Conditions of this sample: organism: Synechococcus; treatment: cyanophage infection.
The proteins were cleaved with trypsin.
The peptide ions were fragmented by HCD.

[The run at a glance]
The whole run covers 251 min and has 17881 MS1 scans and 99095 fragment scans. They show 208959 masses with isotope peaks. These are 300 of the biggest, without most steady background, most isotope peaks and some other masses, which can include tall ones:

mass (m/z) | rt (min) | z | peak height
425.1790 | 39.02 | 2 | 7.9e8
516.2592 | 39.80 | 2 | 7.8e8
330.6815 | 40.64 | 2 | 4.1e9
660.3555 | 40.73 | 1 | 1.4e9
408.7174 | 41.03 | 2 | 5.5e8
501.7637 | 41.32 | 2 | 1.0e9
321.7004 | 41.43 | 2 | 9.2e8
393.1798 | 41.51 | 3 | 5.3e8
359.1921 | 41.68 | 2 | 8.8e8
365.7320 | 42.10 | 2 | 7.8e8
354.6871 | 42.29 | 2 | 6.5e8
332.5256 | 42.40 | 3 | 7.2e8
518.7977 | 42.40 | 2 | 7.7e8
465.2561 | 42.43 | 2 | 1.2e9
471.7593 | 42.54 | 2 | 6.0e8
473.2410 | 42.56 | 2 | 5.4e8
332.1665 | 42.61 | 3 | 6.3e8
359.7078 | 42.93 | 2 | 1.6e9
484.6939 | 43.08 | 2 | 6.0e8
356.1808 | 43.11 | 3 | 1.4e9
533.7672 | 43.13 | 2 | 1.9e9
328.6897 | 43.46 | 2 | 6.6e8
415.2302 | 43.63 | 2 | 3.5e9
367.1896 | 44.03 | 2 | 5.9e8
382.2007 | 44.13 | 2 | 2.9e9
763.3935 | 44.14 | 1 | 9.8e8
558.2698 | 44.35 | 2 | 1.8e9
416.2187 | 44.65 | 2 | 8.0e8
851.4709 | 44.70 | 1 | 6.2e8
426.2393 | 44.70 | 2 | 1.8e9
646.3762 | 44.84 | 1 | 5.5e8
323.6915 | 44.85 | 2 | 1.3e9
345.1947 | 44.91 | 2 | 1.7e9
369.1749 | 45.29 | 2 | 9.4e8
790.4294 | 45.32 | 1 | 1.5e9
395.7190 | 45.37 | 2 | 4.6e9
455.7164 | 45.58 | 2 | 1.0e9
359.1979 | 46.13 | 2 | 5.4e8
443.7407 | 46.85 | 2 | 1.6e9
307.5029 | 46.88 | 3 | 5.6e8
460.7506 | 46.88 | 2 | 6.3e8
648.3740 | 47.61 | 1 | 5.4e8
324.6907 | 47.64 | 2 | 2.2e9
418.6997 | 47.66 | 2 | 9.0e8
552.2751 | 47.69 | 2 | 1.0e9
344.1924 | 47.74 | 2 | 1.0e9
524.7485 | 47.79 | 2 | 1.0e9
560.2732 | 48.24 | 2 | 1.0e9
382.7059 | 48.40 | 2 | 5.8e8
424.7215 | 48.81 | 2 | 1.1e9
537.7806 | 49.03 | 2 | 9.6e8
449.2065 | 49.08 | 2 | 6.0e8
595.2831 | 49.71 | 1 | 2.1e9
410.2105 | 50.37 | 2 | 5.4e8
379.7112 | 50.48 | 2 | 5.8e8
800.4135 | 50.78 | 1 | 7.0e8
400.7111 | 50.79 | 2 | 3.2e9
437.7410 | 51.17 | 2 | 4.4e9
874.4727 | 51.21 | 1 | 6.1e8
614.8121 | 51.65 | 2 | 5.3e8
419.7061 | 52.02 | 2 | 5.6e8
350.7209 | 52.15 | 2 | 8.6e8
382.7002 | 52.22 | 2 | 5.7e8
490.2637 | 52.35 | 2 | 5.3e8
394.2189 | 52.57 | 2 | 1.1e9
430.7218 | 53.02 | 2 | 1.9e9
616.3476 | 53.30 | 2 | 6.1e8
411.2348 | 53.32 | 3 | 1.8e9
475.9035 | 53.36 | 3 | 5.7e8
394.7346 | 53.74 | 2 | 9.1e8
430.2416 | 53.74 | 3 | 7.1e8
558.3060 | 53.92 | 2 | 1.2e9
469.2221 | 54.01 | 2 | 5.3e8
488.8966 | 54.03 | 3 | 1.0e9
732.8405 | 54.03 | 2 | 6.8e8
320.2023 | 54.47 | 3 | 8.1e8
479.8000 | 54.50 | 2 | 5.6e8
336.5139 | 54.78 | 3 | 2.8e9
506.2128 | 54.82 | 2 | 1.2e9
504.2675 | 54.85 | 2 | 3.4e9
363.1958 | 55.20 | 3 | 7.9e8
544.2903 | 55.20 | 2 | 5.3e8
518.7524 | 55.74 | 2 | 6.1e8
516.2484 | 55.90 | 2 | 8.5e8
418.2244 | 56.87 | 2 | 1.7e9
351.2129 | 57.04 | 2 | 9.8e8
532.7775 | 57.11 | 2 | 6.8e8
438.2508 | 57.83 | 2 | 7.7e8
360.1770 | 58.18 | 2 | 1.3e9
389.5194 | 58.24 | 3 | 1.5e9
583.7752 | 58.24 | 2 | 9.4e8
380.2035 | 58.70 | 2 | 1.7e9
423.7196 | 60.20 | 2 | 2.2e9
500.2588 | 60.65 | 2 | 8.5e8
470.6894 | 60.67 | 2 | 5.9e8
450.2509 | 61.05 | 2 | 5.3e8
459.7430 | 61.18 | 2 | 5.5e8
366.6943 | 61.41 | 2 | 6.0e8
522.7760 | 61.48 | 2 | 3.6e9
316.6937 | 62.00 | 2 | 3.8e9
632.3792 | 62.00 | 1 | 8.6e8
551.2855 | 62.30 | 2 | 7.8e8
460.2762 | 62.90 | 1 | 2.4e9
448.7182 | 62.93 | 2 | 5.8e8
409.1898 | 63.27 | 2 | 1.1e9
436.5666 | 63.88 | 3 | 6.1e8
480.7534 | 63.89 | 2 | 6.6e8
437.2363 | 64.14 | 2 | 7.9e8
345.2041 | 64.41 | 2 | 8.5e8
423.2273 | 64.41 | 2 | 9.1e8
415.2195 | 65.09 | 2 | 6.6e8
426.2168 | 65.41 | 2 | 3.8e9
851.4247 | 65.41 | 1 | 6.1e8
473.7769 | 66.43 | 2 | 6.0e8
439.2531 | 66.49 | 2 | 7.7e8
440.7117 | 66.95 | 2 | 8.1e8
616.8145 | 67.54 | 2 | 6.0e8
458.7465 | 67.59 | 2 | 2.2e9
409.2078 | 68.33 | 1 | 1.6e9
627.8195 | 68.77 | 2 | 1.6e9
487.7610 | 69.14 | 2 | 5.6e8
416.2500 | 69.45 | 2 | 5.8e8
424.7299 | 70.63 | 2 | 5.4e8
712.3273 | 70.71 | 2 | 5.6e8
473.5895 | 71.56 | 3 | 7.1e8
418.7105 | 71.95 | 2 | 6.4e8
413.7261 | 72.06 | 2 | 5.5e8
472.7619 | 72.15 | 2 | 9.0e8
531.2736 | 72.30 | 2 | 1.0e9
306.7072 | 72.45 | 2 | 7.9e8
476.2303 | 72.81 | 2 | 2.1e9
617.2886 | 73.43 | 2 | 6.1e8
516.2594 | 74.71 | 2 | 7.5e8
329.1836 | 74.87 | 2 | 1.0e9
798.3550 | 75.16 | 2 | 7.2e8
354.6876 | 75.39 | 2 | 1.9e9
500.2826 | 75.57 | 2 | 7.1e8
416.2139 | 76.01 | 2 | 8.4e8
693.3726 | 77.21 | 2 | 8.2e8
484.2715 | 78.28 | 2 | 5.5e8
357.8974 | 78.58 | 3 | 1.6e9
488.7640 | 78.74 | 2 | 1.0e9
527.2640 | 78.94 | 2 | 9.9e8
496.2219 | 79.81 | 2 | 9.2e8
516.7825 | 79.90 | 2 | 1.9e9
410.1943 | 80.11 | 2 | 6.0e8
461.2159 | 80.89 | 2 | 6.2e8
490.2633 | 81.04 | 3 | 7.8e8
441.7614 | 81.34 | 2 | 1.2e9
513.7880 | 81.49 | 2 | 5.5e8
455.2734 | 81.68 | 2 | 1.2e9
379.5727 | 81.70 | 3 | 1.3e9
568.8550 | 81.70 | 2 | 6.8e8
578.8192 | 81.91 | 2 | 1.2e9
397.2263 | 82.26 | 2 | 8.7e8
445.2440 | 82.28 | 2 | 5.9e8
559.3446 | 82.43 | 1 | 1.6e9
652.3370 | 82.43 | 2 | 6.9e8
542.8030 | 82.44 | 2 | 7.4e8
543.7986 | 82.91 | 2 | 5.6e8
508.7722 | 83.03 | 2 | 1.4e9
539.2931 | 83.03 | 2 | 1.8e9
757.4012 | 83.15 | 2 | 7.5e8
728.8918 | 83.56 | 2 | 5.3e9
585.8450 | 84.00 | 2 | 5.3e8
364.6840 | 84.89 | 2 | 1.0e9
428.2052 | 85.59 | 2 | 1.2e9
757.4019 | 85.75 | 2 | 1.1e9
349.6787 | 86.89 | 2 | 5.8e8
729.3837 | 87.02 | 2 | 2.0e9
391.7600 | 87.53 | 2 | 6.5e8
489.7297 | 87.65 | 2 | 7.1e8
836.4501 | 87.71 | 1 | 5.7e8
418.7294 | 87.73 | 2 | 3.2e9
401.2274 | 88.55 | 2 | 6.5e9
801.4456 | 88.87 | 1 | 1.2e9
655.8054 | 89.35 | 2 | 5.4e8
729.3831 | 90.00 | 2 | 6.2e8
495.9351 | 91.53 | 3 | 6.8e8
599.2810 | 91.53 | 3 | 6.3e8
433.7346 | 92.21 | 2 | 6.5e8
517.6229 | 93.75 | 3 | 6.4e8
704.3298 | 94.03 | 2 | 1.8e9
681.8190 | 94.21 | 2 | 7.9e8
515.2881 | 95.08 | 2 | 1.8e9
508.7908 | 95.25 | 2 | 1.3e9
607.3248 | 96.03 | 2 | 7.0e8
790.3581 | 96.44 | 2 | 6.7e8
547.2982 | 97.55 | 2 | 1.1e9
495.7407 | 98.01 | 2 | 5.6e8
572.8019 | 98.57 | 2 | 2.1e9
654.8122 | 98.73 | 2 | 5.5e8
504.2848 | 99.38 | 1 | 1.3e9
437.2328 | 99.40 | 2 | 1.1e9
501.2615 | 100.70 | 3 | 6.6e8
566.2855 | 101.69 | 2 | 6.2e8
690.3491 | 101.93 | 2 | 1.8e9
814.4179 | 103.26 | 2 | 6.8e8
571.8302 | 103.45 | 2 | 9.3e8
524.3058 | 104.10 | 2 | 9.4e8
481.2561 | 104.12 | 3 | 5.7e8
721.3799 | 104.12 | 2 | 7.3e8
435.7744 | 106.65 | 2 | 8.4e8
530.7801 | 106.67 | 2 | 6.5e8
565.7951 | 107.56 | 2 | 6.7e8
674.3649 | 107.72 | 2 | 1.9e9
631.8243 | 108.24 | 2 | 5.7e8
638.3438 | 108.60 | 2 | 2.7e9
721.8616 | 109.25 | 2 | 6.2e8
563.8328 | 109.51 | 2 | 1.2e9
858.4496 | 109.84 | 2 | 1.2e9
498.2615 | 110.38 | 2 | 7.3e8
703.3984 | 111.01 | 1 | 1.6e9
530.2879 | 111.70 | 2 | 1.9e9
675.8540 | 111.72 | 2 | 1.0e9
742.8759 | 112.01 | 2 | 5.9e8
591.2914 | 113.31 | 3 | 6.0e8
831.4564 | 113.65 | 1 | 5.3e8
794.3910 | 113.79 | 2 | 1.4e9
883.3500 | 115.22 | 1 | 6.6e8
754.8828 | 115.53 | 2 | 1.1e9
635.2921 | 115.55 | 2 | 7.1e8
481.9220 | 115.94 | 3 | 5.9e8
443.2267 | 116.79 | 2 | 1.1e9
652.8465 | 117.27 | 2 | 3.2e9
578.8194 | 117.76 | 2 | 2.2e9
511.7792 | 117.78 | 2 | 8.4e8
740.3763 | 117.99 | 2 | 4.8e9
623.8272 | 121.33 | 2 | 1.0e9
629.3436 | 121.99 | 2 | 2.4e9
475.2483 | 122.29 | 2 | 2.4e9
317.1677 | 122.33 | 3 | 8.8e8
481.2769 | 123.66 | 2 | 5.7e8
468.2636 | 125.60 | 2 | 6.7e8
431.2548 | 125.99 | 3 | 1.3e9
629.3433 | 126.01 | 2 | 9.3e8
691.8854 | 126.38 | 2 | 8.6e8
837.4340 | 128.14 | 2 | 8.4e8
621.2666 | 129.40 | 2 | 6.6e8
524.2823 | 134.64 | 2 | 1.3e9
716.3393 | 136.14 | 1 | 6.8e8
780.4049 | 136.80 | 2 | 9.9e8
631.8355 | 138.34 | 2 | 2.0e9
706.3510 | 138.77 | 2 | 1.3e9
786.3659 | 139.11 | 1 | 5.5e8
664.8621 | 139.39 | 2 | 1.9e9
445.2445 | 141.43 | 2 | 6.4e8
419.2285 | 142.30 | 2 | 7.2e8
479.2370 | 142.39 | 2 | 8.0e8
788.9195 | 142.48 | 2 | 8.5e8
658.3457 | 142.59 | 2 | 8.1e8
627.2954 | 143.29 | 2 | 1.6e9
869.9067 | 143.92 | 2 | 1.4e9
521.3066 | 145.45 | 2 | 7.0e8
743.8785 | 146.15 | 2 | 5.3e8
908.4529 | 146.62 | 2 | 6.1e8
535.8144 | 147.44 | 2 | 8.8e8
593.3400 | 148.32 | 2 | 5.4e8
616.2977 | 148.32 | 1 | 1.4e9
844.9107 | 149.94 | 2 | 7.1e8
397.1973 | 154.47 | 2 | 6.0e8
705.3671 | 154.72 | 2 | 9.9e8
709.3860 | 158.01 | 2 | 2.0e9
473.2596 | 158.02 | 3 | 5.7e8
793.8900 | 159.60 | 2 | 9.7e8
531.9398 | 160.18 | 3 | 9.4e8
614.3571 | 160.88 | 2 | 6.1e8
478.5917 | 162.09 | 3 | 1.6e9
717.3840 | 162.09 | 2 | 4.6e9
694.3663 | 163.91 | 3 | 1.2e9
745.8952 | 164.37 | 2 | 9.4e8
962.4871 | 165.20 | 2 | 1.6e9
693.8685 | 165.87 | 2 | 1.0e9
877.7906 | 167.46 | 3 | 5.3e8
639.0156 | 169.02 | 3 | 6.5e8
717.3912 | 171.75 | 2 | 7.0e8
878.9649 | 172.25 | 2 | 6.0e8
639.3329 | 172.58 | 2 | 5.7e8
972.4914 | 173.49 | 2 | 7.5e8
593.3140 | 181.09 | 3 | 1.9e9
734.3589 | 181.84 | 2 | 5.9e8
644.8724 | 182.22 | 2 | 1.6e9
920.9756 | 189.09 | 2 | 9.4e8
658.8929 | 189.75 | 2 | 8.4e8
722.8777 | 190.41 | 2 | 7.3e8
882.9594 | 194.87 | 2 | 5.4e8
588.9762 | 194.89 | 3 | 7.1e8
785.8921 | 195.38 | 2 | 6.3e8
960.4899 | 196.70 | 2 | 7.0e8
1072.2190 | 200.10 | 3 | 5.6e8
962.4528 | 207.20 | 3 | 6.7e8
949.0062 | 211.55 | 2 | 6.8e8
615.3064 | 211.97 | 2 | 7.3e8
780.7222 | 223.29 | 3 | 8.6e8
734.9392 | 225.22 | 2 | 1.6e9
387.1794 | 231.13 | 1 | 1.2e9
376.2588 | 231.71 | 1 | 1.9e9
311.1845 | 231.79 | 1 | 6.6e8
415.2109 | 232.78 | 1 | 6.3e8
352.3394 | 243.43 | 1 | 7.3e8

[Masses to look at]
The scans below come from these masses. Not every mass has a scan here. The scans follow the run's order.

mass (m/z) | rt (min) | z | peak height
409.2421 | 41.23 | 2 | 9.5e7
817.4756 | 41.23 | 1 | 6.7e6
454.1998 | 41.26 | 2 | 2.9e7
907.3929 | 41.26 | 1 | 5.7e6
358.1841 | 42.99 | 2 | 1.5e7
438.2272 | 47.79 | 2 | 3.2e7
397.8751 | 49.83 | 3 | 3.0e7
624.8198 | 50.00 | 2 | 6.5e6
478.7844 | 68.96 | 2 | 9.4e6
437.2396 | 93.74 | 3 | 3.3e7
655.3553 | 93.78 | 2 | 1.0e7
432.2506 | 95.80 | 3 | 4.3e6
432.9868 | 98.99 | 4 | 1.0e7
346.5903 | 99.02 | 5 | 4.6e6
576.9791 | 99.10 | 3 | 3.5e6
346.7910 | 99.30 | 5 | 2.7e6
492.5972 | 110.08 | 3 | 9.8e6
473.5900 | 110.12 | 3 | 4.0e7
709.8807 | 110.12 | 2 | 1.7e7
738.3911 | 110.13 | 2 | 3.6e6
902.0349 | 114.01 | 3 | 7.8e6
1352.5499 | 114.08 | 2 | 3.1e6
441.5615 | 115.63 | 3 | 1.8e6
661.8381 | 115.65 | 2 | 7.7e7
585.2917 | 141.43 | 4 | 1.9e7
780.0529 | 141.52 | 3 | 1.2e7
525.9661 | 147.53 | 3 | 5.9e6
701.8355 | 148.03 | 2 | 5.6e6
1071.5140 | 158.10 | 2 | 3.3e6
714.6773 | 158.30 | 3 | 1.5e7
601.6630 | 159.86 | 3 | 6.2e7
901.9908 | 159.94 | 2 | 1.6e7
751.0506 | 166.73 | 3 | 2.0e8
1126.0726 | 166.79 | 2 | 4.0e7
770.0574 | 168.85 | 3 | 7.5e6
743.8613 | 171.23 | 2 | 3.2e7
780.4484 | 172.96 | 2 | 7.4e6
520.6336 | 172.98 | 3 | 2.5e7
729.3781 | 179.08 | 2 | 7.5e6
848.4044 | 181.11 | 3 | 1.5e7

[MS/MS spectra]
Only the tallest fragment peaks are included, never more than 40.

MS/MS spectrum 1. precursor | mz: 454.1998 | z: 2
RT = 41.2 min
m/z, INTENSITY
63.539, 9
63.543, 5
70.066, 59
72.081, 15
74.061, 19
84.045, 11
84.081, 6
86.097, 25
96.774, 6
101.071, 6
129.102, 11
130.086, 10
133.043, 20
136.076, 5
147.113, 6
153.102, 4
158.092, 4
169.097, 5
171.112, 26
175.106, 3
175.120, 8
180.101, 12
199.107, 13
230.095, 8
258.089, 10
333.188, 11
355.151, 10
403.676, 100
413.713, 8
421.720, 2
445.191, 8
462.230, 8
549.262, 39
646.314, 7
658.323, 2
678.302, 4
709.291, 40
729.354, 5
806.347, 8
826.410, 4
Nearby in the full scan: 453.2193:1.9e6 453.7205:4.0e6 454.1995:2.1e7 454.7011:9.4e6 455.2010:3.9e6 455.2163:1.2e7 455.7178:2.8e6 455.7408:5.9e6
Putative peptide: TPC[Carbamidomethyl]SESAR - 99%
Interpreted peaks:
ion	m/z
y1+	175.12
y3+	333.19
y4+	462.23
y5+	549.26
y6+	709.29
y6++	355.15
y7+	806.35
y7++	403.68
b2+	199.11
y1-NH3+	158.09
a1+	74.06
a2+	171.11
precursor-H2O++	445.19
internal PC[Carbamidomethyl]-CO	230.10
internal PC[Carbamidomethyl]	258.09
imm. P	70.07
imm. E-H2O	84.05
imm. C(cam)	133.04

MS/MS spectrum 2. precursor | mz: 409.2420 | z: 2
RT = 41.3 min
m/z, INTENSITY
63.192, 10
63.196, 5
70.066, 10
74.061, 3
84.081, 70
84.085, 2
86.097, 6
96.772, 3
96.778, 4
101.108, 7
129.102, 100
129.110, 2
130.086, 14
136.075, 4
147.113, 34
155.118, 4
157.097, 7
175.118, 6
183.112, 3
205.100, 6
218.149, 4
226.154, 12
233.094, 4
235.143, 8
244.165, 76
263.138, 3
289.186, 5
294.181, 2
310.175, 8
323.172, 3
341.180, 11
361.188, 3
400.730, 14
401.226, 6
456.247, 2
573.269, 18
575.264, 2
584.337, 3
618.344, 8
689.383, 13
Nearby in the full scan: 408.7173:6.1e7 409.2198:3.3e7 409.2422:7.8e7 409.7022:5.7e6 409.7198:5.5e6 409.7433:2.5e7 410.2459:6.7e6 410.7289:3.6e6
Putative peptide: KASLEAAK - 99%
Interpreted peaks:
ion	m/z
y1+	147.11
y2+	218.15
y3+	289.19
y6+	618.34
y7+	689.38
y1-H2O+	129.10
y1-NH3+	130.09
b2-NH3+	183.11
a1+	101.11
precursor-NH3++	400.73
imm. K-NH3	84.08
imm. L/I	86.10

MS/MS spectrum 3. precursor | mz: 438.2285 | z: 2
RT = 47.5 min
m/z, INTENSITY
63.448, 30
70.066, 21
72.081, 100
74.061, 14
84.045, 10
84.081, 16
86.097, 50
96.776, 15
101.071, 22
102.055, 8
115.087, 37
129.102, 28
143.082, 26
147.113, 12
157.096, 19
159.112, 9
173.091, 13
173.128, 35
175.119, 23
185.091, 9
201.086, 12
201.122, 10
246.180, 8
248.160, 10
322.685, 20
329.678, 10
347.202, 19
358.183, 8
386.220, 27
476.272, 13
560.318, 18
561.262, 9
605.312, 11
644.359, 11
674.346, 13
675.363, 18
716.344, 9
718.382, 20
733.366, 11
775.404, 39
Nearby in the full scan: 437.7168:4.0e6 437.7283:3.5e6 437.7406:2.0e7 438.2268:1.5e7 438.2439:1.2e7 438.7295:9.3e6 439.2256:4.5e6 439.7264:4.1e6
Putative peptide: none found

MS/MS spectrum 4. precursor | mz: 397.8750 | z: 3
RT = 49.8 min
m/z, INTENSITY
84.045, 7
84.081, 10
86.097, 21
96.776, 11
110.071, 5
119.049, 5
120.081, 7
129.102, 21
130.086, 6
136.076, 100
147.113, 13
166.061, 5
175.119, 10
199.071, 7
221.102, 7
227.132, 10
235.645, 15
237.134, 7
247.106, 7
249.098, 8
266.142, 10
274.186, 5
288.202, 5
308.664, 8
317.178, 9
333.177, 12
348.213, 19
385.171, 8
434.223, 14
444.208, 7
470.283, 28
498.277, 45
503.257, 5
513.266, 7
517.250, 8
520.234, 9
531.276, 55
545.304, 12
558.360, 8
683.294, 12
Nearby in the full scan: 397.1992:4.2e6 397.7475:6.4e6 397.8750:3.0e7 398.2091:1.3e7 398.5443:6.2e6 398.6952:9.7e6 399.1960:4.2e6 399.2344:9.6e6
Putative peptide: GRGQVYPTGEK - 99%
Interpreted peaks:
ion	m/z
y1+	147.11
y3+	333.18
y4+	434.22
y5+	531.28
y5++	266.14
b5+	498.28
y1-H2O+	129.10
y1-NH3+	130.09
y5-H2O+	513.27
a5+	470.28
internal PTGE	385.17
imm. E-H2O	84.05
imm. K-NH3	84.08
imm. Y	136.08

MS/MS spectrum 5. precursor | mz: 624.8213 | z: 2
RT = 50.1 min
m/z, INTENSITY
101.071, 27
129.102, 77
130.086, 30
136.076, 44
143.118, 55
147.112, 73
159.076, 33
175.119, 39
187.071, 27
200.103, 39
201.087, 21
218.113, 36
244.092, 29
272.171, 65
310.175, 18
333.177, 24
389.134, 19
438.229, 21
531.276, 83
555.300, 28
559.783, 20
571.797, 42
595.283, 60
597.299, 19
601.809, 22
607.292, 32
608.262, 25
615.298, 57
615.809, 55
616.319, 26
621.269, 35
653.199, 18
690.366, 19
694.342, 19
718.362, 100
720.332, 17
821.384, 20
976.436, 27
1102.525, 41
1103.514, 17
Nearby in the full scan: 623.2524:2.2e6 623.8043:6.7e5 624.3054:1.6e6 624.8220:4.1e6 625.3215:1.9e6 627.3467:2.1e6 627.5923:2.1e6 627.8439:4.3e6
Putative peptide: not identified

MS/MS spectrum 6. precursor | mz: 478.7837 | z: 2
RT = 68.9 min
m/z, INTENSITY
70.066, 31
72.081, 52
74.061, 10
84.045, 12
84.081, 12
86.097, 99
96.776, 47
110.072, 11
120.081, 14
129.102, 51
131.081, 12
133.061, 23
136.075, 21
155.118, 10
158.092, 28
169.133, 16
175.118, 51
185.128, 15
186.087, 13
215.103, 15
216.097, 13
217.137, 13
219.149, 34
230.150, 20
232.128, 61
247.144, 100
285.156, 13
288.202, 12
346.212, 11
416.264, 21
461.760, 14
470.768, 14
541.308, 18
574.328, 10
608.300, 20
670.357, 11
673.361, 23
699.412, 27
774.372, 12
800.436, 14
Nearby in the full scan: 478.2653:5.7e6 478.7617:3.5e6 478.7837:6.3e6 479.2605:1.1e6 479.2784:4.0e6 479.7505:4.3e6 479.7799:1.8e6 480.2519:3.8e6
Putative peptide: unassigned

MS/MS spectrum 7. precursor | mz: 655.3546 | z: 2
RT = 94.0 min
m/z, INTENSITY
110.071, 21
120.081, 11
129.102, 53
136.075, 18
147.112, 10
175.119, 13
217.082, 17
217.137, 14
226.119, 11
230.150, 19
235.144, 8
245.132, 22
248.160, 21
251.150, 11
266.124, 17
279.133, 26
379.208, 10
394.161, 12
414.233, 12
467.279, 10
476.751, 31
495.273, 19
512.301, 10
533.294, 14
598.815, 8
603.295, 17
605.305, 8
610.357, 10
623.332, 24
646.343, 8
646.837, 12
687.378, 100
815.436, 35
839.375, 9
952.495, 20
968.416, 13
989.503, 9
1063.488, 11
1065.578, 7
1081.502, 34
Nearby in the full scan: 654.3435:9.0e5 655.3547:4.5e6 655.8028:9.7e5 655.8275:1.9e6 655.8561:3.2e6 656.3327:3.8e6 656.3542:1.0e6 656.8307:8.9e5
Putative peptide: IMIHQPLGGTSR - 99%
Interpreted peaks:
ion	m/z
y1+	175.12
y7+	687.38
y8+	815.44
y9+	952.50
y9++	476.75
y10+	1065.58
y10++	533.29
y11++	598.82
b2+	245.13
b4+	495.27
b5+	623.33
a2+	217.14
a4+	467.28
precursor-NH3++	646.84
internal QP	226.12
internal IH	251.15
internal HQ	266.12
internal IHQ	379.21
imm. H	110.07

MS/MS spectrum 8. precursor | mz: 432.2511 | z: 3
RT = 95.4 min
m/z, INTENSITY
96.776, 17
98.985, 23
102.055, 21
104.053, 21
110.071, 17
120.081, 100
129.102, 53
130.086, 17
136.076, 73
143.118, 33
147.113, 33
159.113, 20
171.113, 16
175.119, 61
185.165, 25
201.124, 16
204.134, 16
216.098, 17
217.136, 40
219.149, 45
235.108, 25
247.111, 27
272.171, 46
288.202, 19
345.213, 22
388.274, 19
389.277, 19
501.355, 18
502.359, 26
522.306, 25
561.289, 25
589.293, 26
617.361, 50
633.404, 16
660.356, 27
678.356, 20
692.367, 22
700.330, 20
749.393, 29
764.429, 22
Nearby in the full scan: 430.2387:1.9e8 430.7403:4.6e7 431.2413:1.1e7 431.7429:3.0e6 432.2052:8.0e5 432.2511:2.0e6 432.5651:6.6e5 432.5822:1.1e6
Putative peptide: AHTLVIVESPTK - 90%
Interpreted peaks:
ion	m/z
y1+	147.11
y3+	345.21
y5+	561.29
y6+	660.36
b5+	522.31
y1-H2O+	129.10
y1-NH3+	130.09
imm. E	102.06
imm. H	110.07

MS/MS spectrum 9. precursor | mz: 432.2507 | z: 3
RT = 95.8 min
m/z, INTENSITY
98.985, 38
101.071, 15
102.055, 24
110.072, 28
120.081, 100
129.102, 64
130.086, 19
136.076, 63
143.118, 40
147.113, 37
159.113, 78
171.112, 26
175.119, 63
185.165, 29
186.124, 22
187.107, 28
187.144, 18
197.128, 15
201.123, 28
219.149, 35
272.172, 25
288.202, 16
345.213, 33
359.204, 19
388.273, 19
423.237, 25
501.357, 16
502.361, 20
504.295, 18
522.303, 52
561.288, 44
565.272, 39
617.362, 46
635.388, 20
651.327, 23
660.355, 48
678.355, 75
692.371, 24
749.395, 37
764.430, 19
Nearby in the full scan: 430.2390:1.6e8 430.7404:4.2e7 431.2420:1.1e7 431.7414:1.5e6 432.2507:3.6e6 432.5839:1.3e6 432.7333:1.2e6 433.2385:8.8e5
The same precursor as scan 8 and at about the same time. Recurring here: scan 8's b5+, y1+, y3+, y5+ and y6+.
Putative peptide: AHTLVIVESPTK - 99%
Interpreted peaks:
ion	m/z
y1+	147.11
y3+	345.21
y5+	561.29
y6+	660.36
b4+	423.24
b5+	522.30
b6+	635.39
y1-H2O+	129.10
y1-NH3+	130.09
b5-H2O+	504.30
imm. E	102.06
imm. H	110.07

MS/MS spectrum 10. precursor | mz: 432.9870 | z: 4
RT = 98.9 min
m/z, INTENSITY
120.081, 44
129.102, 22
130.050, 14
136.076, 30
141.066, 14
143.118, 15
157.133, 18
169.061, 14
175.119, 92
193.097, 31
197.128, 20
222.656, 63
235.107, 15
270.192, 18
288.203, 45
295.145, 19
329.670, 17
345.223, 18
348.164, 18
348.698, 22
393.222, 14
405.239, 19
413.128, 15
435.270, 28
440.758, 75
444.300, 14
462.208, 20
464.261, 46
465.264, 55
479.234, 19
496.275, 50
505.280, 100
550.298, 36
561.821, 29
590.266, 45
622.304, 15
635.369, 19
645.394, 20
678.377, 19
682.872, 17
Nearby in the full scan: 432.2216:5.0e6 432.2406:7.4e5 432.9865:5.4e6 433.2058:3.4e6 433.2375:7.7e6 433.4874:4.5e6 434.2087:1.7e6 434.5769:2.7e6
Putative peptide: QVHNQLEALHDLRR - 99%
Interpreted peaks:
ion	m/z
y1+	175.12
y3+	444.30
y3++	222.66
y5++	348.70
y6++	405.24
y7++	440.76
y8++	505.28
y9++	561.82
y11++	682.87
b4+	479.23
y5-H2O+	678.38
y8-H2O++	496.28
b3-NH3+	348.16
b4-NH3+	462.21
b5-NH3+	590.27
b5-H2O++	295.15
internal LR	270.19

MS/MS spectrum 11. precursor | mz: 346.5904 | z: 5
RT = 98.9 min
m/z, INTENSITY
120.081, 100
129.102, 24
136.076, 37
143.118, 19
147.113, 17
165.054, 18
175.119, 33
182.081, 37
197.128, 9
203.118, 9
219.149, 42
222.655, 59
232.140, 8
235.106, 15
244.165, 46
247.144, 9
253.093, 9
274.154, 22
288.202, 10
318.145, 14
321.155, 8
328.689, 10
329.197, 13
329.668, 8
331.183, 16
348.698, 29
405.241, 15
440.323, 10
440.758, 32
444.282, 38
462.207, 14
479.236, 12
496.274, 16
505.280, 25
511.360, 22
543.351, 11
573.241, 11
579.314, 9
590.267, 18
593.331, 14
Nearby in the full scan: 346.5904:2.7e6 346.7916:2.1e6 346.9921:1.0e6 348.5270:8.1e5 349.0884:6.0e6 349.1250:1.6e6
Same neutral mass as scan 10, at another charge and at about the same time. The peaks in common include that scan's b4+, y1+, y3++, y5++, y6++, y7++ and y8++.
Putative peptide: QVHNQLEALHDLRR - 99%
Interpreted peaks:
ion	m/z
y1+	175.12
y3++	222.66
y5++	348.70
y6++	405.24
y7++	440.76
y8++	505.28
b4+	479.24
y8-H2O++	496.27
b4-NH3+	462.21
b5-NH3+	590.27

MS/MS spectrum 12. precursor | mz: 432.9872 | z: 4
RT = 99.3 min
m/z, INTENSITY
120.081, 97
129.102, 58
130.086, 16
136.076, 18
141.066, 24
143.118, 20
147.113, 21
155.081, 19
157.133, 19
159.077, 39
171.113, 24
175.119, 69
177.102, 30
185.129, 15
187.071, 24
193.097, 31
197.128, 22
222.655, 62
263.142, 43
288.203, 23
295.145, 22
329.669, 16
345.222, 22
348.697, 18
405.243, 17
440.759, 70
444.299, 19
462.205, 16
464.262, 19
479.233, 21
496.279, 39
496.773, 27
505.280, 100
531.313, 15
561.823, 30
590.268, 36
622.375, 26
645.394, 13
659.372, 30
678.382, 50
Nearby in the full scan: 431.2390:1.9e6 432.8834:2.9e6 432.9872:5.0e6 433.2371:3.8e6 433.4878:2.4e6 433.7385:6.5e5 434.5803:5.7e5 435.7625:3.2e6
Same precursor as scan 10 and at about the same time. Recurring here: that scan's y1+, y3+, y3++, y5++, y6++, y7++, y8++ and y9++.
Putative peptide: QVHNQLEALHDLRR - 99%
Interpreted peaks:
ion	m/z
y1+	175.12
y3+	444.30
y3++	222.66
y5++	348.70
y6++	405.24
y7++	440.76
y8++	505.28
y9++	561.82
b4+	479.23
y5-H2O+	678.38
y8-H2O++	496.28
b4-NH3+	462.21
b5-NH3+	590.27
b5-H2O++	295.15
internal AL-CO	157.13
internal AL	185.13

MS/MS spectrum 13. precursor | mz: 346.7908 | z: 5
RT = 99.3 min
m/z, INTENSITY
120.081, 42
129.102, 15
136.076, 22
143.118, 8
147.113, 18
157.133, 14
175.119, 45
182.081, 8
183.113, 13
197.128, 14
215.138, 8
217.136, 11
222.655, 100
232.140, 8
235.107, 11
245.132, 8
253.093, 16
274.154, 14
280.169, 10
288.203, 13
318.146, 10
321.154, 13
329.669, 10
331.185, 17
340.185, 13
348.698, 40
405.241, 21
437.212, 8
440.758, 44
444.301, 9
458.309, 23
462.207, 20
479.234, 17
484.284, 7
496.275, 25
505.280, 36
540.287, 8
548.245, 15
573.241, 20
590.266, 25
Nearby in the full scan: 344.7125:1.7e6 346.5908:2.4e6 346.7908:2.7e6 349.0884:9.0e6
Putative peptide: QVHNQLEALHDLRR isolated at M+1 - 98%
Interpreted peaks:
ion	m/z
y1+	175.12
y3+	444.30
y3++	222.66
y4++	280.17
y5++	348.70
y6++	405.24
y7++	440.76
y8++	505.28
b4+	479.23
y5-NH3++	340.19
y8-H2O++	496.28
b4-NH3+	462.21
b5-NH3+	590.27
internal HD	253.09
internal ALHD	437.21

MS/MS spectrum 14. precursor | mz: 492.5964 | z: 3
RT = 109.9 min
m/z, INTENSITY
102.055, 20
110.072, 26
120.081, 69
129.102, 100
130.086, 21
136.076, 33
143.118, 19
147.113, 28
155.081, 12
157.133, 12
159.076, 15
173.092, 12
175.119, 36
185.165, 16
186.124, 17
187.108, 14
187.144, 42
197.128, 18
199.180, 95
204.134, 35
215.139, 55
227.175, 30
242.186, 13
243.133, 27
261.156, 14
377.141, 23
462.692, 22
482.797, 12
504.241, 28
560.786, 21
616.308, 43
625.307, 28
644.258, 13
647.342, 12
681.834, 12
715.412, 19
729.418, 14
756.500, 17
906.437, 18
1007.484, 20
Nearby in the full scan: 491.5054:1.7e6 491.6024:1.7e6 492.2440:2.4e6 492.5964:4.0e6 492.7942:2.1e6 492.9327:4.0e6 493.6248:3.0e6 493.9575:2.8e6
Putative peptide: LLELTC[Carbamidomethyl]EK[Carbamidomethyl]VEGK - 40%; alternatively LLELTC[Carbamidomethyl]E[Carbamidomethyl]KVEGK - 15%; alternatively LLELTC[Carbamidomethyl]EKVE[Carbamidomethyl]GK - 15%; alternatively anything else - 30%
Positional isomers that this scan does not fully resolve.
Interpreted peaks (top candidate):
ion	m/z
y1+	147.11
y2+	204.13
y7+	906.44
y8+	1007.48
y8++	504.24
y9++	560.79
y10++	625.31
b2+	227.18
y1-H2O+	129.10
y1-NH3+	130.09
y2-H2O+	186.12
y2-NH3+	187.11
y10-H2O++	616.31
a2+	199.18
imm. E	102.06

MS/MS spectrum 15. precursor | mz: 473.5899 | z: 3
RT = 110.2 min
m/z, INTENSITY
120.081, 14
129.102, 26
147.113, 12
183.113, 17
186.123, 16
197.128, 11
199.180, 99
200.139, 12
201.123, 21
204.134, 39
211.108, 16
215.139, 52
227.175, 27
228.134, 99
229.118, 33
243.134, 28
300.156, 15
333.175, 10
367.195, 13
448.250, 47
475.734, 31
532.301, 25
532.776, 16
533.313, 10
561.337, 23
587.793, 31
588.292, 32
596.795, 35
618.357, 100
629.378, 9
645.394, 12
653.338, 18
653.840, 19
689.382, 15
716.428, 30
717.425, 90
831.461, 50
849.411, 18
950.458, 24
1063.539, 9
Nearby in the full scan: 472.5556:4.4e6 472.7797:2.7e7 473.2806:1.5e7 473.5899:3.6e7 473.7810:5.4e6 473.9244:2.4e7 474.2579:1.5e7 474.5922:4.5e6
Putative peptide: LLELTC[Carbamidomethyl]EKVEGK - 99%
Interpreted peaks:
ion	m/z
y1+	147.11
y2+	204.13
y3+	333.18
y6+	689.38
y7+	849.41
y8+	950.46
y8++	475.73
y9+	1063.54
y10++	596.80
y11++	653.34
b2+	227.18
y1-H2O+	129.10
y2-H2O+	186.12
y10-H2O++	587.79
a2+	199.18
y10-H2O++ 13C	588.29
y11++ 13C	653.84

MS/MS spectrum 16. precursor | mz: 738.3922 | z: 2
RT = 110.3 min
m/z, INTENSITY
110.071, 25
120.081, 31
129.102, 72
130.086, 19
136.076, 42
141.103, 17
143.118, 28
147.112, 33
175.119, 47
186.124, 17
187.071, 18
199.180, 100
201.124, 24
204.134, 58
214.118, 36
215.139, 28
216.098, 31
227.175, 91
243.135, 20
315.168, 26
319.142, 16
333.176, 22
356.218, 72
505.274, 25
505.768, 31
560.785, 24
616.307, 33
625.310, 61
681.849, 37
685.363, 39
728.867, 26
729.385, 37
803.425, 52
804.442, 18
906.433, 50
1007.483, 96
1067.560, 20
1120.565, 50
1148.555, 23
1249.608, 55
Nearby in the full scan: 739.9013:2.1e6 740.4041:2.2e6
Against scan 15, the neutral mass is about 57.02 Da heavier. The peaks in common include that scan's b2+, y1+, y2+ and y3+. Shifted by that mass, divided by the ion's charge: that scan's y7+ to 906.43, y8+ to 1007.48, y9+ to 1120.57, y10++ to 625.31, y11++ to 681.85.
Putative peptide: LLELTC[Carbamidomethyl]EK[Carbamidomethyl]VEGK - 55%; alternatively LLELTC[Carbamidomethyl]E[Carbamidomethyl]KVEGK - 20%; alternatively anything else - 25%
Positional isomers that this scan does not fully resolve.
Interpreted peaks (top candidate):
ion	m/z
y1+	147.11
y2+	204.13
y3+	333.18
y7+	906.43
y8+	1007.48
y9+	1120.57
y9++	560.79
y10+	1249.61
y10++	625.31
y11++	681.85
b2+	227.18
b3+	356.22
y1-H2O+	129.10
y1-NH3+	130.09
y2-H2O+	186.12
y3-H2O+	315.17
y10-H2O++	616.31
a2+	199.18
precursor-H2O++	729.39
internal EG	187.07
internal LT	215.14
internal LE	243.14

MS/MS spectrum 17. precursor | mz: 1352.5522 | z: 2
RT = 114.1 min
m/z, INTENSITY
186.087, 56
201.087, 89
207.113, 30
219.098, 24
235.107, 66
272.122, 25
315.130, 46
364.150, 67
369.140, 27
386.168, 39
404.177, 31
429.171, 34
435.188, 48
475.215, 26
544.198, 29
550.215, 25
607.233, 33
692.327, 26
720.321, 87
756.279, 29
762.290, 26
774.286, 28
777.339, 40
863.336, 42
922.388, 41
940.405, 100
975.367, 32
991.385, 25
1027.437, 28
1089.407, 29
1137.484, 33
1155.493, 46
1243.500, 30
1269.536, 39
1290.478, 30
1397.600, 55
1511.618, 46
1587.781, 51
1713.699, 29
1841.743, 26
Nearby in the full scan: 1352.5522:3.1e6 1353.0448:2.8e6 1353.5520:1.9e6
Putative peptide: YAEAN[Deamidated]GLGYSQNQNSDQTDGDANAEA - 98%
Interpreted peaks:
ion	m/z
y2+	219.10
y4+	404.18
y5+	475.22
y8+	762.29
y9+	863.34
y10+	991.39
b2+	235.11
b3+	364.15
b4+	435.19
b5+	550.22
b6+	607.23
b7+	720.32
b8+	777.34
b9+	940.41
b10+	1027.44
b11+	1155.49
b12+	1269.54
b13+	1397.60
b16+	1713.70
b17+	1841.74
y2-H2O+	201.09
y3-H2O+	272.12
y4-H2O+	386.17
y13-NH3+	1290.48
b9-H2O+	922.39
b11-H2O+	1137.48
a2+	207.11
a7+	692.33
internal AN	186.09
internal NAE	315.13

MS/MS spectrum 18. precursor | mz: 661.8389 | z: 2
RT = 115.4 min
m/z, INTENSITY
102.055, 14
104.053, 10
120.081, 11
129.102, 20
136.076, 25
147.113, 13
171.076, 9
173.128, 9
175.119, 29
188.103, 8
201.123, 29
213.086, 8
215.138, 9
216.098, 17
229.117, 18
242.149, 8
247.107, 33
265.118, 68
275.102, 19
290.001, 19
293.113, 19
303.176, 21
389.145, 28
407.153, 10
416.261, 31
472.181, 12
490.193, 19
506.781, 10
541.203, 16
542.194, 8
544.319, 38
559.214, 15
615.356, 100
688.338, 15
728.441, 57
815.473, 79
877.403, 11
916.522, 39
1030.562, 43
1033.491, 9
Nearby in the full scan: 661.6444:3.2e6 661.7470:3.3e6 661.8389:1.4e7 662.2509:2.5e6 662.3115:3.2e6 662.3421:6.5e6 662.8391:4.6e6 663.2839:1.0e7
Putative peptide: EYNTSLAQLQR - 99%
Interpreted peaks:
ion	m/z
y1+	175.12
y2+	303.18
y3+	416.26
y4+	544.32
y5+	615.36
y6+	728.44
y7+	815.47
y8+	916.52
y9+	1030.56
b2+	293.11
b3+	407.15
y9-H2O++	506.78
b2-H2O+	275.10
b3-H2O+	389.15
b4-H2O+	490.19
a1+	102.06
a2+	265.12
internal SL-CO	173.13
internal NT-CO	188.10
internal SL	201.12
internal NT	216.10
internal QL	242.15
imm. Y	136.08

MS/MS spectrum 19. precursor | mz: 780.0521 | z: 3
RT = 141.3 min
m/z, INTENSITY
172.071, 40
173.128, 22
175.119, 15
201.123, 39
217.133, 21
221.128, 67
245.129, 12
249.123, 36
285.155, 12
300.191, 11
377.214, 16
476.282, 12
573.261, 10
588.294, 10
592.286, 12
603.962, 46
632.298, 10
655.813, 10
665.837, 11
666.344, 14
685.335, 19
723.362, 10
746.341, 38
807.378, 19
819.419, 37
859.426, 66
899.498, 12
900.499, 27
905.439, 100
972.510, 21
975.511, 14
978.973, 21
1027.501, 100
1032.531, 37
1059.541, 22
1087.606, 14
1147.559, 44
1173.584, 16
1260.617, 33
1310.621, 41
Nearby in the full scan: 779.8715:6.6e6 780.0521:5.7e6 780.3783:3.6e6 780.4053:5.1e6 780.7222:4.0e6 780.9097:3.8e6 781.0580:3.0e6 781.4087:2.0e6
Putative peptide: GNLPFPVSVHDEENTREELR - 90%
Interpreted peaks:
ion	m/z
y1+	175.12
y13++	807.38
y15++	905.44
y16++	978.97
y17++	1027.50
y17+++	685.34
b2+	172.07
b3+	285.16
Probable second peptide in the scan: SIVSNSIINADAEAR, charge 2, m/z 780.41; its peaks: b2+ 201.12, b3+ 300.19, b6+ 588.29, y6+ 632.30, y7+ 746.34, y8+ 859.43, y9+ 972.51, y10+ 1059.54, y11+ 1173.58, y12+ 1260.62

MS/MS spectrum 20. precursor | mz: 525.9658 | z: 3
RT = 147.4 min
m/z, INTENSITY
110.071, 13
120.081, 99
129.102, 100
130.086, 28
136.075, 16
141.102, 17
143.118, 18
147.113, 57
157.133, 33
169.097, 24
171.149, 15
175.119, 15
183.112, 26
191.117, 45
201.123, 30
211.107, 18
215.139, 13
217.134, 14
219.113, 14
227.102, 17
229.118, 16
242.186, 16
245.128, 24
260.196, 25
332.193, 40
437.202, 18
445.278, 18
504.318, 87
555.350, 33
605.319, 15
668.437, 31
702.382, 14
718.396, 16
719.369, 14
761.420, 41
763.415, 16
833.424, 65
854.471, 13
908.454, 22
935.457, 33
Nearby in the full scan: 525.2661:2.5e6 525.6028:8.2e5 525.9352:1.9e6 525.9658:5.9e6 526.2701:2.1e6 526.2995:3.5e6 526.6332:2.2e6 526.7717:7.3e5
Putative peptide: LKELALM[Oxidation]EQPFIK - 99%
Interpreted peaks:
ion	m/z
y1+	147.11
y2+	260.20
y4+	504.32
y6+	761.42
y7+	908.45
b2+	242.19
b5+	555.35
b6+	668.44
y1-H2O+	129.10
y1-NH3+	130.09
imm. F	120.08

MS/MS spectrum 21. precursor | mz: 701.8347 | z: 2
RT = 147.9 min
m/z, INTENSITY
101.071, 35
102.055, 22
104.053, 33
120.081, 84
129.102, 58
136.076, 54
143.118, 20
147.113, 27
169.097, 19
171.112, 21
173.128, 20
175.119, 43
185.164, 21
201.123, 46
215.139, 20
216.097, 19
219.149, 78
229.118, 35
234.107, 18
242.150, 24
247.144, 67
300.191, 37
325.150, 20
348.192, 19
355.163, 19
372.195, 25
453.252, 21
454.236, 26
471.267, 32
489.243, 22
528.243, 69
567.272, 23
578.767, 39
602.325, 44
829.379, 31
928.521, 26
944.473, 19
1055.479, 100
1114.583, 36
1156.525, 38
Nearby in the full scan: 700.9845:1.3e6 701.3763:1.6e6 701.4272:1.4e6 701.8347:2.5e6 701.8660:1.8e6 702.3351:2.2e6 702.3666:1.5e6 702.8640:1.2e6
Putative peptide: FVTPEQFDTYR - 90%
Interpreted peaks:
ion	m/z
y1+	175.12
y6+	829.38
y8+	1055.48
y8++	528.24
y9+	1156.53
y9++	578.77
b2+	247.14
b3+	348.19
a2+	219.15
internal VT-CO	173.13
internal VT	201.12
internal PEQ	355.16
imm. Q	101.07
imm. E	102.06
imm. F	120.08
imm. Y	136.08

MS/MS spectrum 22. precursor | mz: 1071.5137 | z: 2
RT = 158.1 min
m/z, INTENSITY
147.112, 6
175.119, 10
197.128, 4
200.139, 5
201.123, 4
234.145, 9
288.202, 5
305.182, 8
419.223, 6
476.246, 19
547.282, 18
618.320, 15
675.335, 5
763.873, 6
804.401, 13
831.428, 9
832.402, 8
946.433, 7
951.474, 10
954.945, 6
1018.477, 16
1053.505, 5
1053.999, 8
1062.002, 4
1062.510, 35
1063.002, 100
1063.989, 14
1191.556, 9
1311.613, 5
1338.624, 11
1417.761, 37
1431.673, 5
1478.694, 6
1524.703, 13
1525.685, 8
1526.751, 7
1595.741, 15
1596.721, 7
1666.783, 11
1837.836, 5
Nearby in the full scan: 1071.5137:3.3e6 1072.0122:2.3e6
Putative peptide: QVC[Carbamidomethyl]LDRYQQFWAAGNASK - 99%
Interpreted peaks:
ion	m/z
y1+	147.11
y2+	234.15
y3+	305.18
y4+	419.22
y5+	476.25
y6+	547.28
y7+	618.32
y8+	804.40
y9+	951.47
y13+	1526.75
y13++	763.87
b9+	1191.56
b10+	1338.62
b11+	1524.70
b12+	1595.74
b13+	1666.78
b15+	1837.84
b16++	954.95
b16-NH3++	946.43
a2+	200.14
precursor-H2O++	1062.51
precursor-NH3++	1063.00

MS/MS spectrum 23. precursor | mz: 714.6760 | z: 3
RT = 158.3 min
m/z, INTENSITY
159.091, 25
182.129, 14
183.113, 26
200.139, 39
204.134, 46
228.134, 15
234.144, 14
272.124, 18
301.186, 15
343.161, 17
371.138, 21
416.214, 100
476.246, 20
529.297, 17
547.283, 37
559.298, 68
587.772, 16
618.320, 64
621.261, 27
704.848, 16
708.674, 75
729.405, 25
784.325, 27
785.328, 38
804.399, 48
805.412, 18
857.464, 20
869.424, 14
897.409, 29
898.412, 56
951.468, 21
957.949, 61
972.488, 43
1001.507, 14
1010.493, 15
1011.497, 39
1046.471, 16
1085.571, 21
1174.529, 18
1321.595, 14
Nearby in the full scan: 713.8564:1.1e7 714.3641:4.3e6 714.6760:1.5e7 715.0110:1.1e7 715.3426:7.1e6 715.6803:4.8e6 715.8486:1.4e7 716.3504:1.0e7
Same neutral mass as scan 22, at another charge and at about the same time. Shared peaks include that scan's y2+, y5+, y6+, y7+, y8+ and y9+.
Putative peptide: QVC[Carbamidomethyl]LDRYQQFWAAGNASK - 90%
Interpreted peaks:
ion	m/z
y2+	234.14
y5+	476.25
y6+	547.28
y7+	618.32
y8+	804.40
y9+	951.47
y16++	957.95
b2+	228.13
y15-NH3++	869.42
b3-NH3+	371.14
b8-NH3+	1046.47
b9-NH3+	1174.53
b9-NH3++	587.77
b10-NH3+	1321.60
a2+	200.14
precursor-H2O+++	708.67
imm. W	159.09
Probable second peptide in the scan: AAEALDQGLPWTR, charge 2, m/z 714.37; its peaks: b3+ 272.12, b4+ 343.16, y4+ 559.30, y6+ 729.41, y7+ 857.46, y8+ 972.49, y9+ 1085.57

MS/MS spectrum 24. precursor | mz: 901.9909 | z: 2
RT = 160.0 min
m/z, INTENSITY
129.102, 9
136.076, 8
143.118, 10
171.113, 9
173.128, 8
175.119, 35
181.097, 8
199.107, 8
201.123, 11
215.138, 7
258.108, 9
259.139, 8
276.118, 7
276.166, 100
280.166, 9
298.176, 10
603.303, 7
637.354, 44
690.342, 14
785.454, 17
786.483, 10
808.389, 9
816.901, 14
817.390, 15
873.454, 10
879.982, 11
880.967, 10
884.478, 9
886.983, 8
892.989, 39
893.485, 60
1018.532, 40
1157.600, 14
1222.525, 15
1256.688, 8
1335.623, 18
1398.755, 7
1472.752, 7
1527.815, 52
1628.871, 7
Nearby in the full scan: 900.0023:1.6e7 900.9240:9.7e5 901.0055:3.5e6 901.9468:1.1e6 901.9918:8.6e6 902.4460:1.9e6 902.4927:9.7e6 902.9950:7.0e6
Putative peptide: LSISEVRPINFAAETR - 99%
Interpreted peaks:
ion	m/z
y1+	175.12
y2+	276.17
y7+	808.39
y9+	1018.53
y11++	637.35
b2+	201.12
b7+	785.45
b11+	1256.69
b14+	1527.82
b15+	1628.87
y2-NH3+	259.14
y10-NH3+	1157.60
y13-NH3+	1472.75
a2+	173.13
precursor-H2O++	892.99
precursor-NH3++	893.49

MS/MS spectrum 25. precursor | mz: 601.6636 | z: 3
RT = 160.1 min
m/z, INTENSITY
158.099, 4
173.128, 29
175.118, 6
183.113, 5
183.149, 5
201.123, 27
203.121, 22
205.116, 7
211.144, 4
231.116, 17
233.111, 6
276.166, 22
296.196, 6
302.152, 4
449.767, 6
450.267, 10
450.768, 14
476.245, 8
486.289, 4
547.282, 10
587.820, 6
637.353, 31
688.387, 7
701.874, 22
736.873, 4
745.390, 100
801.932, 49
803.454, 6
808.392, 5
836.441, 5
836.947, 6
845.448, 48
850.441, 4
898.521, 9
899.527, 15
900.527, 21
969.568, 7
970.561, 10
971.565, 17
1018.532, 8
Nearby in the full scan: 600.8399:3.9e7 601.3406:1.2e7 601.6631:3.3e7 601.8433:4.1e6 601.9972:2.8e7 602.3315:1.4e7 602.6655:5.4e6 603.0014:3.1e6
The same neutral mass as scan 24, in a different charge state and at about the same time. Recurring here: that scan's b2+, y1+, y2+, y7+, y9+ and y11++.
Putative peptide: LSISEVRPINFAAETR - 99%
Interpreted peaks:
ion	m/z
y1+	175.12
y2+	276.17
y4+	476.25
y5+	547.28
y7+	808.39
y9+	1018.53
y10++	587.82
y11++	637.35
y12++	701.87
y13++	745.39
y14++	801.93
y15++	845.45
b2+	201.12
y13-NH3++	736.87
y15-H2O++	836.44
b2-H2O+	183.11
b3-H2O+	296.20
a2+	173.13
internal PI-CO	183.15
internal PI	211.14
y15-H2O++ 13C	836.95

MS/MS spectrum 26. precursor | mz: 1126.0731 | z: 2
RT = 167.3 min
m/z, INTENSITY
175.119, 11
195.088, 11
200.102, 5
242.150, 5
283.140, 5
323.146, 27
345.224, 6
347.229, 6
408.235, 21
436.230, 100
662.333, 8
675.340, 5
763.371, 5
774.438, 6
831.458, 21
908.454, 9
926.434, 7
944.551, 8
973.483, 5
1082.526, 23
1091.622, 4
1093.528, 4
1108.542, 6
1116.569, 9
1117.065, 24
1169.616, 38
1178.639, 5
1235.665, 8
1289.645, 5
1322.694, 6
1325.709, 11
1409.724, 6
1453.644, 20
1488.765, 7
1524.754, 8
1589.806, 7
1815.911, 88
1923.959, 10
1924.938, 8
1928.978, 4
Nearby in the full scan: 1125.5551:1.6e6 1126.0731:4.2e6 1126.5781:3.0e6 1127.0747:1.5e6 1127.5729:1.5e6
Putative peptide: HGGAIPETYGVPVEEIQEGIR - 99%
Interpreted peaks:
ion	m/z
y1+	175.12
y3+	345.22
y10+	1169.62
y12+	1325.71
y13+	1488.77
y14+	1589.81
y16+	1815.91
y16++	908.45
y17+	1928.98
b2+	195.09
b4+	323.15
b5+	436.23
b8+	763.37
b9+	926.43
b11+	1082.53
a5+	408.24
precursor-H2O++	1117.07
internal IQ	242.15

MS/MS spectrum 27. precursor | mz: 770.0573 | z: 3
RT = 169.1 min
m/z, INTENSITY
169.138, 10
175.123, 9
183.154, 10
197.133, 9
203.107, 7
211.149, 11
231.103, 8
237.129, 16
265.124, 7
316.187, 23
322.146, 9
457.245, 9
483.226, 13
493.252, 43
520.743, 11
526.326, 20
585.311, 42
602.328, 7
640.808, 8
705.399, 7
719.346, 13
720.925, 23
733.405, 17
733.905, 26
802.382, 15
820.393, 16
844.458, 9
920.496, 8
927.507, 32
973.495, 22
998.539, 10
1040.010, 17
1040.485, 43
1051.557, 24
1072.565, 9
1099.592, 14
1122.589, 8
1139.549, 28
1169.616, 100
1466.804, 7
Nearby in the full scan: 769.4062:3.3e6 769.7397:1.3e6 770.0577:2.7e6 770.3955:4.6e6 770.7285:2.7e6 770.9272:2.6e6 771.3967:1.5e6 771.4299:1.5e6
Putative peptide: [Carbamidomethyl]-HGGAIPETYGVPVEEIQEGIR - 25%; alternatively H[Carbamidomethyl]GGAIPETYGVPVEEIQEGIR - 10%; alternatively anything else - 65%
Positional isomers that this scan does not fully resolve.
Interpreted peaks (top candidate):
ion	m/z
y5+	602.33
y7+	844.46
y8+	973.50
y9+	1072.57
y10+	1169.62
y10++	585.31
b5+	493.25
b7+	719.35
b8+	820.39
b10+	1040.49
b10++	520.74
b11+	1139.55
y4-NH3+	457.25
b8-H2O+	802.38
b9-H2O++	483.23

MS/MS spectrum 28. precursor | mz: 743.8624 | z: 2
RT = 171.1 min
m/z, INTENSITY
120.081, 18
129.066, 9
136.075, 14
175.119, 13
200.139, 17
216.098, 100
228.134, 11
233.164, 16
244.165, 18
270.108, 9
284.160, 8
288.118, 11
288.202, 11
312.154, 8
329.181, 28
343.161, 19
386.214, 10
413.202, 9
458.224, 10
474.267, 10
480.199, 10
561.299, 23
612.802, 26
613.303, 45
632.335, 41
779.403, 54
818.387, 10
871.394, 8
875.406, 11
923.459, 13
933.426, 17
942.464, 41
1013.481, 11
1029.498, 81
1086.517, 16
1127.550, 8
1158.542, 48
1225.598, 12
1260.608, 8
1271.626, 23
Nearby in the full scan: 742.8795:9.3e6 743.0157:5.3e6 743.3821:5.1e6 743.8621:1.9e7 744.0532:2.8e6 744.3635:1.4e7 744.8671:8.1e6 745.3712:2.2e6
Putative peptide: TNLESYFASGELR - 99%
Interpreted peaks:
ion	m/z
y1+	175.12
y2+	288.20
y4+	474.27
y5+	561.30
y6+	632.34
y7+	779.40
y8+	942.46
y9+	1029.50
y10+	1158.54
y11+	1271.63
b2+	216.10
b3+	329.18
b4+	458.22
b3-NH3+	312.15
internal NL-CO	200.14
internal NL	228.13
imm. F	120.08
imm. Y	136.08

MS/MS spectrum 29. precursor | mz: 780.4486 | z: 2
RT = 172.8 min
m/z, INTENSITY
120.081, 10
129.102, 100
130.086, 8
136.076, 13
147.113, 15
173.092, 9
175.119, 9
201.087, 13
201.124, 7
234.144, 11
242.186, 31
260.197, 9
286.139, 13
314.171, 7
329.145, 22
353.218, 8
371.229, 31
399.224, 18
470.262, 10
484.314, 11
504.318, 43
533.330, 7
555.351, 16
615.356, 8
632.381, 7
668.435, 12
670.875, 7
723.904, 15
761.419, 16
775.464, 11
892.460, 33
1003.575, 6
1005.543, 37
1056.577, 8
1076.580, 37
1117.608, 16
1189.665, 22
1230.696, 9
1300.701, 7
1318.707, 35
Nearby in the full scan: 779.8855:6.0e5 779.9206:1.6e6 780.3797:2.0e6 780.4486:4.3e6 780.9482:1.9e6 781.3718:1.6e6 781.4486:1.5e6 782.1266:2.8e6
Compared with scan 20, the neutral mass is about 15.99 Da lighter. Shared peaks include that scan's b2+, b5+, b6+, y1+, y2+, y4+ and y6+. Moved by the same mass: scan 20's y7+ to 892.46.
Putative peptide: LKELALMEQPFIK - 99%
Interpreted peaks:
ion	m/z
y1+	147.11
y2+	260.20
y4+	504.32
y5+	632.38
y6+	761.42
y7+	892.46
y8+	1005.54
y9+	1076.58
y10+	1189.67
y11+	1318.71
y12++	723.90
b2+	242.19
b3+	371.23
b4+	484.31
b5+	555.35
b6+	668.44
b9+	1056.58
b11+	1300.70
y1-H2O+	129.10
y1-NH3+	130.09
y5-NH3+	615.36
b3-H2O+	353.22
internal ELA	314.17
imm. F	120.08

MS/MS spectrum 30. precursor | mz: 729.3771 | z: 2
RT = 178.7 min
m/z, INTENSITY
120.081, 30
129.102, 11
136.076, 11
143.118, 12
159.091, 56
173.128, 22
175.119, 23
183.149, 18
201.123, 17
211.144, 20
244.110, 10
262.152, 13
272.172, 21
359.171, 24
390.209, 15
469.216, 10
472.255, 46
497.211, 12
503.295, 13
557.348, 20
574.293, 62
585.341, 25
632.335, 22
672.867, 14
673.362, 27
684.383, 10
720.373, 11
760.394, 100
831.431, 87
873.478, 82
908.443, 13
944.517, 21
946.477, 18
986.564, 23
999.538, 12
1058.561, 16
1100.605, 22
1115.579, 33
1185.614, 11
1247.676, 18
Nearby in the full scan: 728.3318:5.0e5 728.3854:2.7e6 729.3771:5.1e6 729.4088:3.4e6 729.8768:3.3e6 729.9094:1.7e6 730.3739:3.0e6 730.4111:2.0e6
Putative peptide: VGWGNLAQELQSR - 99%
Interpreted peaks:
ion	m/z
y1+	175.12
y2+	262.15
y3+	390.21
y4+	503.30
y5+	632.34
y6+	760.39
y7+	831.43
y8+	944.52
y9+	1058.56
y10+	1115.58
b5-NH3+	497.21
a2+	129.10
precursor-H2O++	720.37
internal GW	244.11
imm. W	159.09

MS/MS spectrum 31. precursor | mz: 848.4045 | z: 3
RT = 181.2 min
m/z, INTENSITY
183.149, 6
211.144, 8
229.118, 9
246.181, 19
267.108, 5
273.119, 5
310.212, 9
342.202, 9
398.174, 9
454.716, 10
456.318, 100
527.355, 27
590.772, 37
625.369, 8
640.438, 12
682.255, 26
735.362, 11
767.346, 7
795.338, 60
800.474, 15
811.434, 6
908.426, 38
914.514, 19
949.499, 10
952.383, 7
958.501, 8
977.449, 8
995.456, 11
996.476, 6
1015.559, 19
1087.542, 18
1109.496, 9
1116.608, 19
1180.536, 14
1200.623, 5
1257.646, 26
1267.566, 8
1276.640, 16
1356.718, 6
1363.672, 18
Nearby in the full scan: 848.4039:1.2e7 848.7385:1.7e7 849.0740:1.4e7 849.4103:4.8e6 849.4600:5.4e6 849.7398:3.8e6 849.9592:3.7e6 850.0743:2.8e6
Putative peptide: HEDWNILSNASC[Carbamidomethyl]TTNC[Carbamidomethyl]LAPIVK - 99%
Interpreted peaks:
ion	m/z
y2+	246.18
y4+	456.32
y5+	527.36
y6+	640.44
y7+	800.47
y8+	914.51
y9+	1015.56
y10+	1116.61
y11+	1276.64
y12+	1363.67
b2+	267.11
b5+	682.26
b6+	795.34
b6++	398.17
b7+	908.43
b7++	454.72
b8+	995.46
b9+	1109.50
b10+	1180.54
b10++	590.77
b11+	1267.57
b16++	952.38
b8-H2O+	977.45
a6+	767.35
internal PI-CO	183.15
internal PI	211.14
internal SNA	273.12
internal PIV	310.21

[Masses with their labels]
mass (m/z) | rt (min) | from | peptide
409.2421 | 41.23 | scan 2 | KASLEAAK
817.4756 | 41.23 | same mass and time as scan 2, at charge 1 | KASLEAAK
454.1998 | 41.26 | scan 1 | TPC[Carbamidomethyl]SESAR
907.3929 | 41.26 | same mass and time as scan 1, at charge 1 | TPC[Carbamidomethyl]SESAR
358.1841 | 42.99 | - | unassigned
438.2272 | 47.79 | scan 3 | unassigned
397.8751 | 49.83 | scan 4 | GRGQVYPTGEK
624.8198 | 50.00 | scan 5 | unassigned
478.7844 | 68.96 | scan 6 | unassigned
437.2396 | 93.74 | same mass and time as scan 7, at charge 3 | IMIHQPLGGTSR
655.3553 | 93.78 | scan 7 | IMIHQPLGGTSR
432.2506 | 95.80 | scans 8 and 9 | AHTLVIVESPTK
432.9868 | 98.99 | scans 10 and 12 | QVHNQLEALHDLRR
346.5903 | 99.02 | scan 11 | QVHNQLEALHDLRR
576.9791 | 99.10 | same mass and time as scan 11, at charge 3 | QVHNQLEALHDLRR
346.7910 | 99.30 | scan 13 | QVHNQLEALHDLRR isolated at M+1
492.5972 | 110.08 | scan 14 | LLELTC[Carbamidomethyl]EK[Carbamidomethyl]VEGK (only a guess)
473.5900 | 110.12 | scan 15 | LLELTC[Carbamidomethyl]EKVEGK
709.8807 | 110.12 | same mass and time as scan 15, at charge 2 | LLELTC[Carbamidomethyl]EKVEGK
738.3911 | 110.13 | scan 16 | LLELTC[Carbamidomethyl]EK[Carbamidomethyl]VEGK (uncertain)
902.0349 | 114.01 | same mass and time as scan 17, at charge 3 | YAEAN[Deamidated]GLGYSQNQNSDQTDGDANAEA
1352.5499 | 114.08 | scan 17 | YAEAN[Deamidated]GLGYSQNQNSDQTDGDANAEA
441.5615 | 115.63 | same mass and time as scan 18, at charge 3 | EYNTSLAQLQR
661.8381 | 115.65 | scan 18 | EYNTSLAQLQR
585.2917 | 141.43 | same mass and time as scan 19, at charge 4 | GNLPFPVSVHDEENTREELR
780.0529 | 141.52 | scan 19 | GNLPFPVSVHDEENTREELR
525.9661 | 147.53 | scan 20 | LKELALM[Oxidation]EQPFIK
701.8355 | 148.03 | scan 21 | FVTPEQFDTYR
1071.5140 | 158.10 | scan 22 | QVC[Carbamidomethyl]LDRYQQFWAAGNASK
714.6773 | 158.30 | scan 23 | QVC[Carbamidomethyl]LDRYQQFWAAGNASK
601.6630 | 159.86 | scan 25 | LSISEVRPINFAAETR
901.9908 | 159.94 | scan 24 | LSISEVRPINFAAETR
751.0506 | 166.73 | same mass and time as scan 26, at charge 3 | HGGAIPETYGVPVEEIQEGIR
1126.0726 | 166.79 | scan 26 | HGGAIPETYGVPVEEIQEGIR
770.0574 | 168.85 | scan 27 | [Carbamidomethyl]-HGGAIPETYGVPVEEIQEGIR (only a guess)
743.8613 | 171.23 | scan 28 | TNLESYFASGELR
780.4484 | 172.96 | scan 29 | LKELALMEQPFIK
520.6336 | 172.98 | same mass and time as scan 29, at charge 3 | LKELALMEQPFIK
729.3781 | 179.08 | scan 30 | VGWGNLAQELQSR
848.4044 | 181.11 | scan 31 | HEDWNILSNASC[Carbamidomethyl]TTNC[Carbamidomethyl]LAPIVK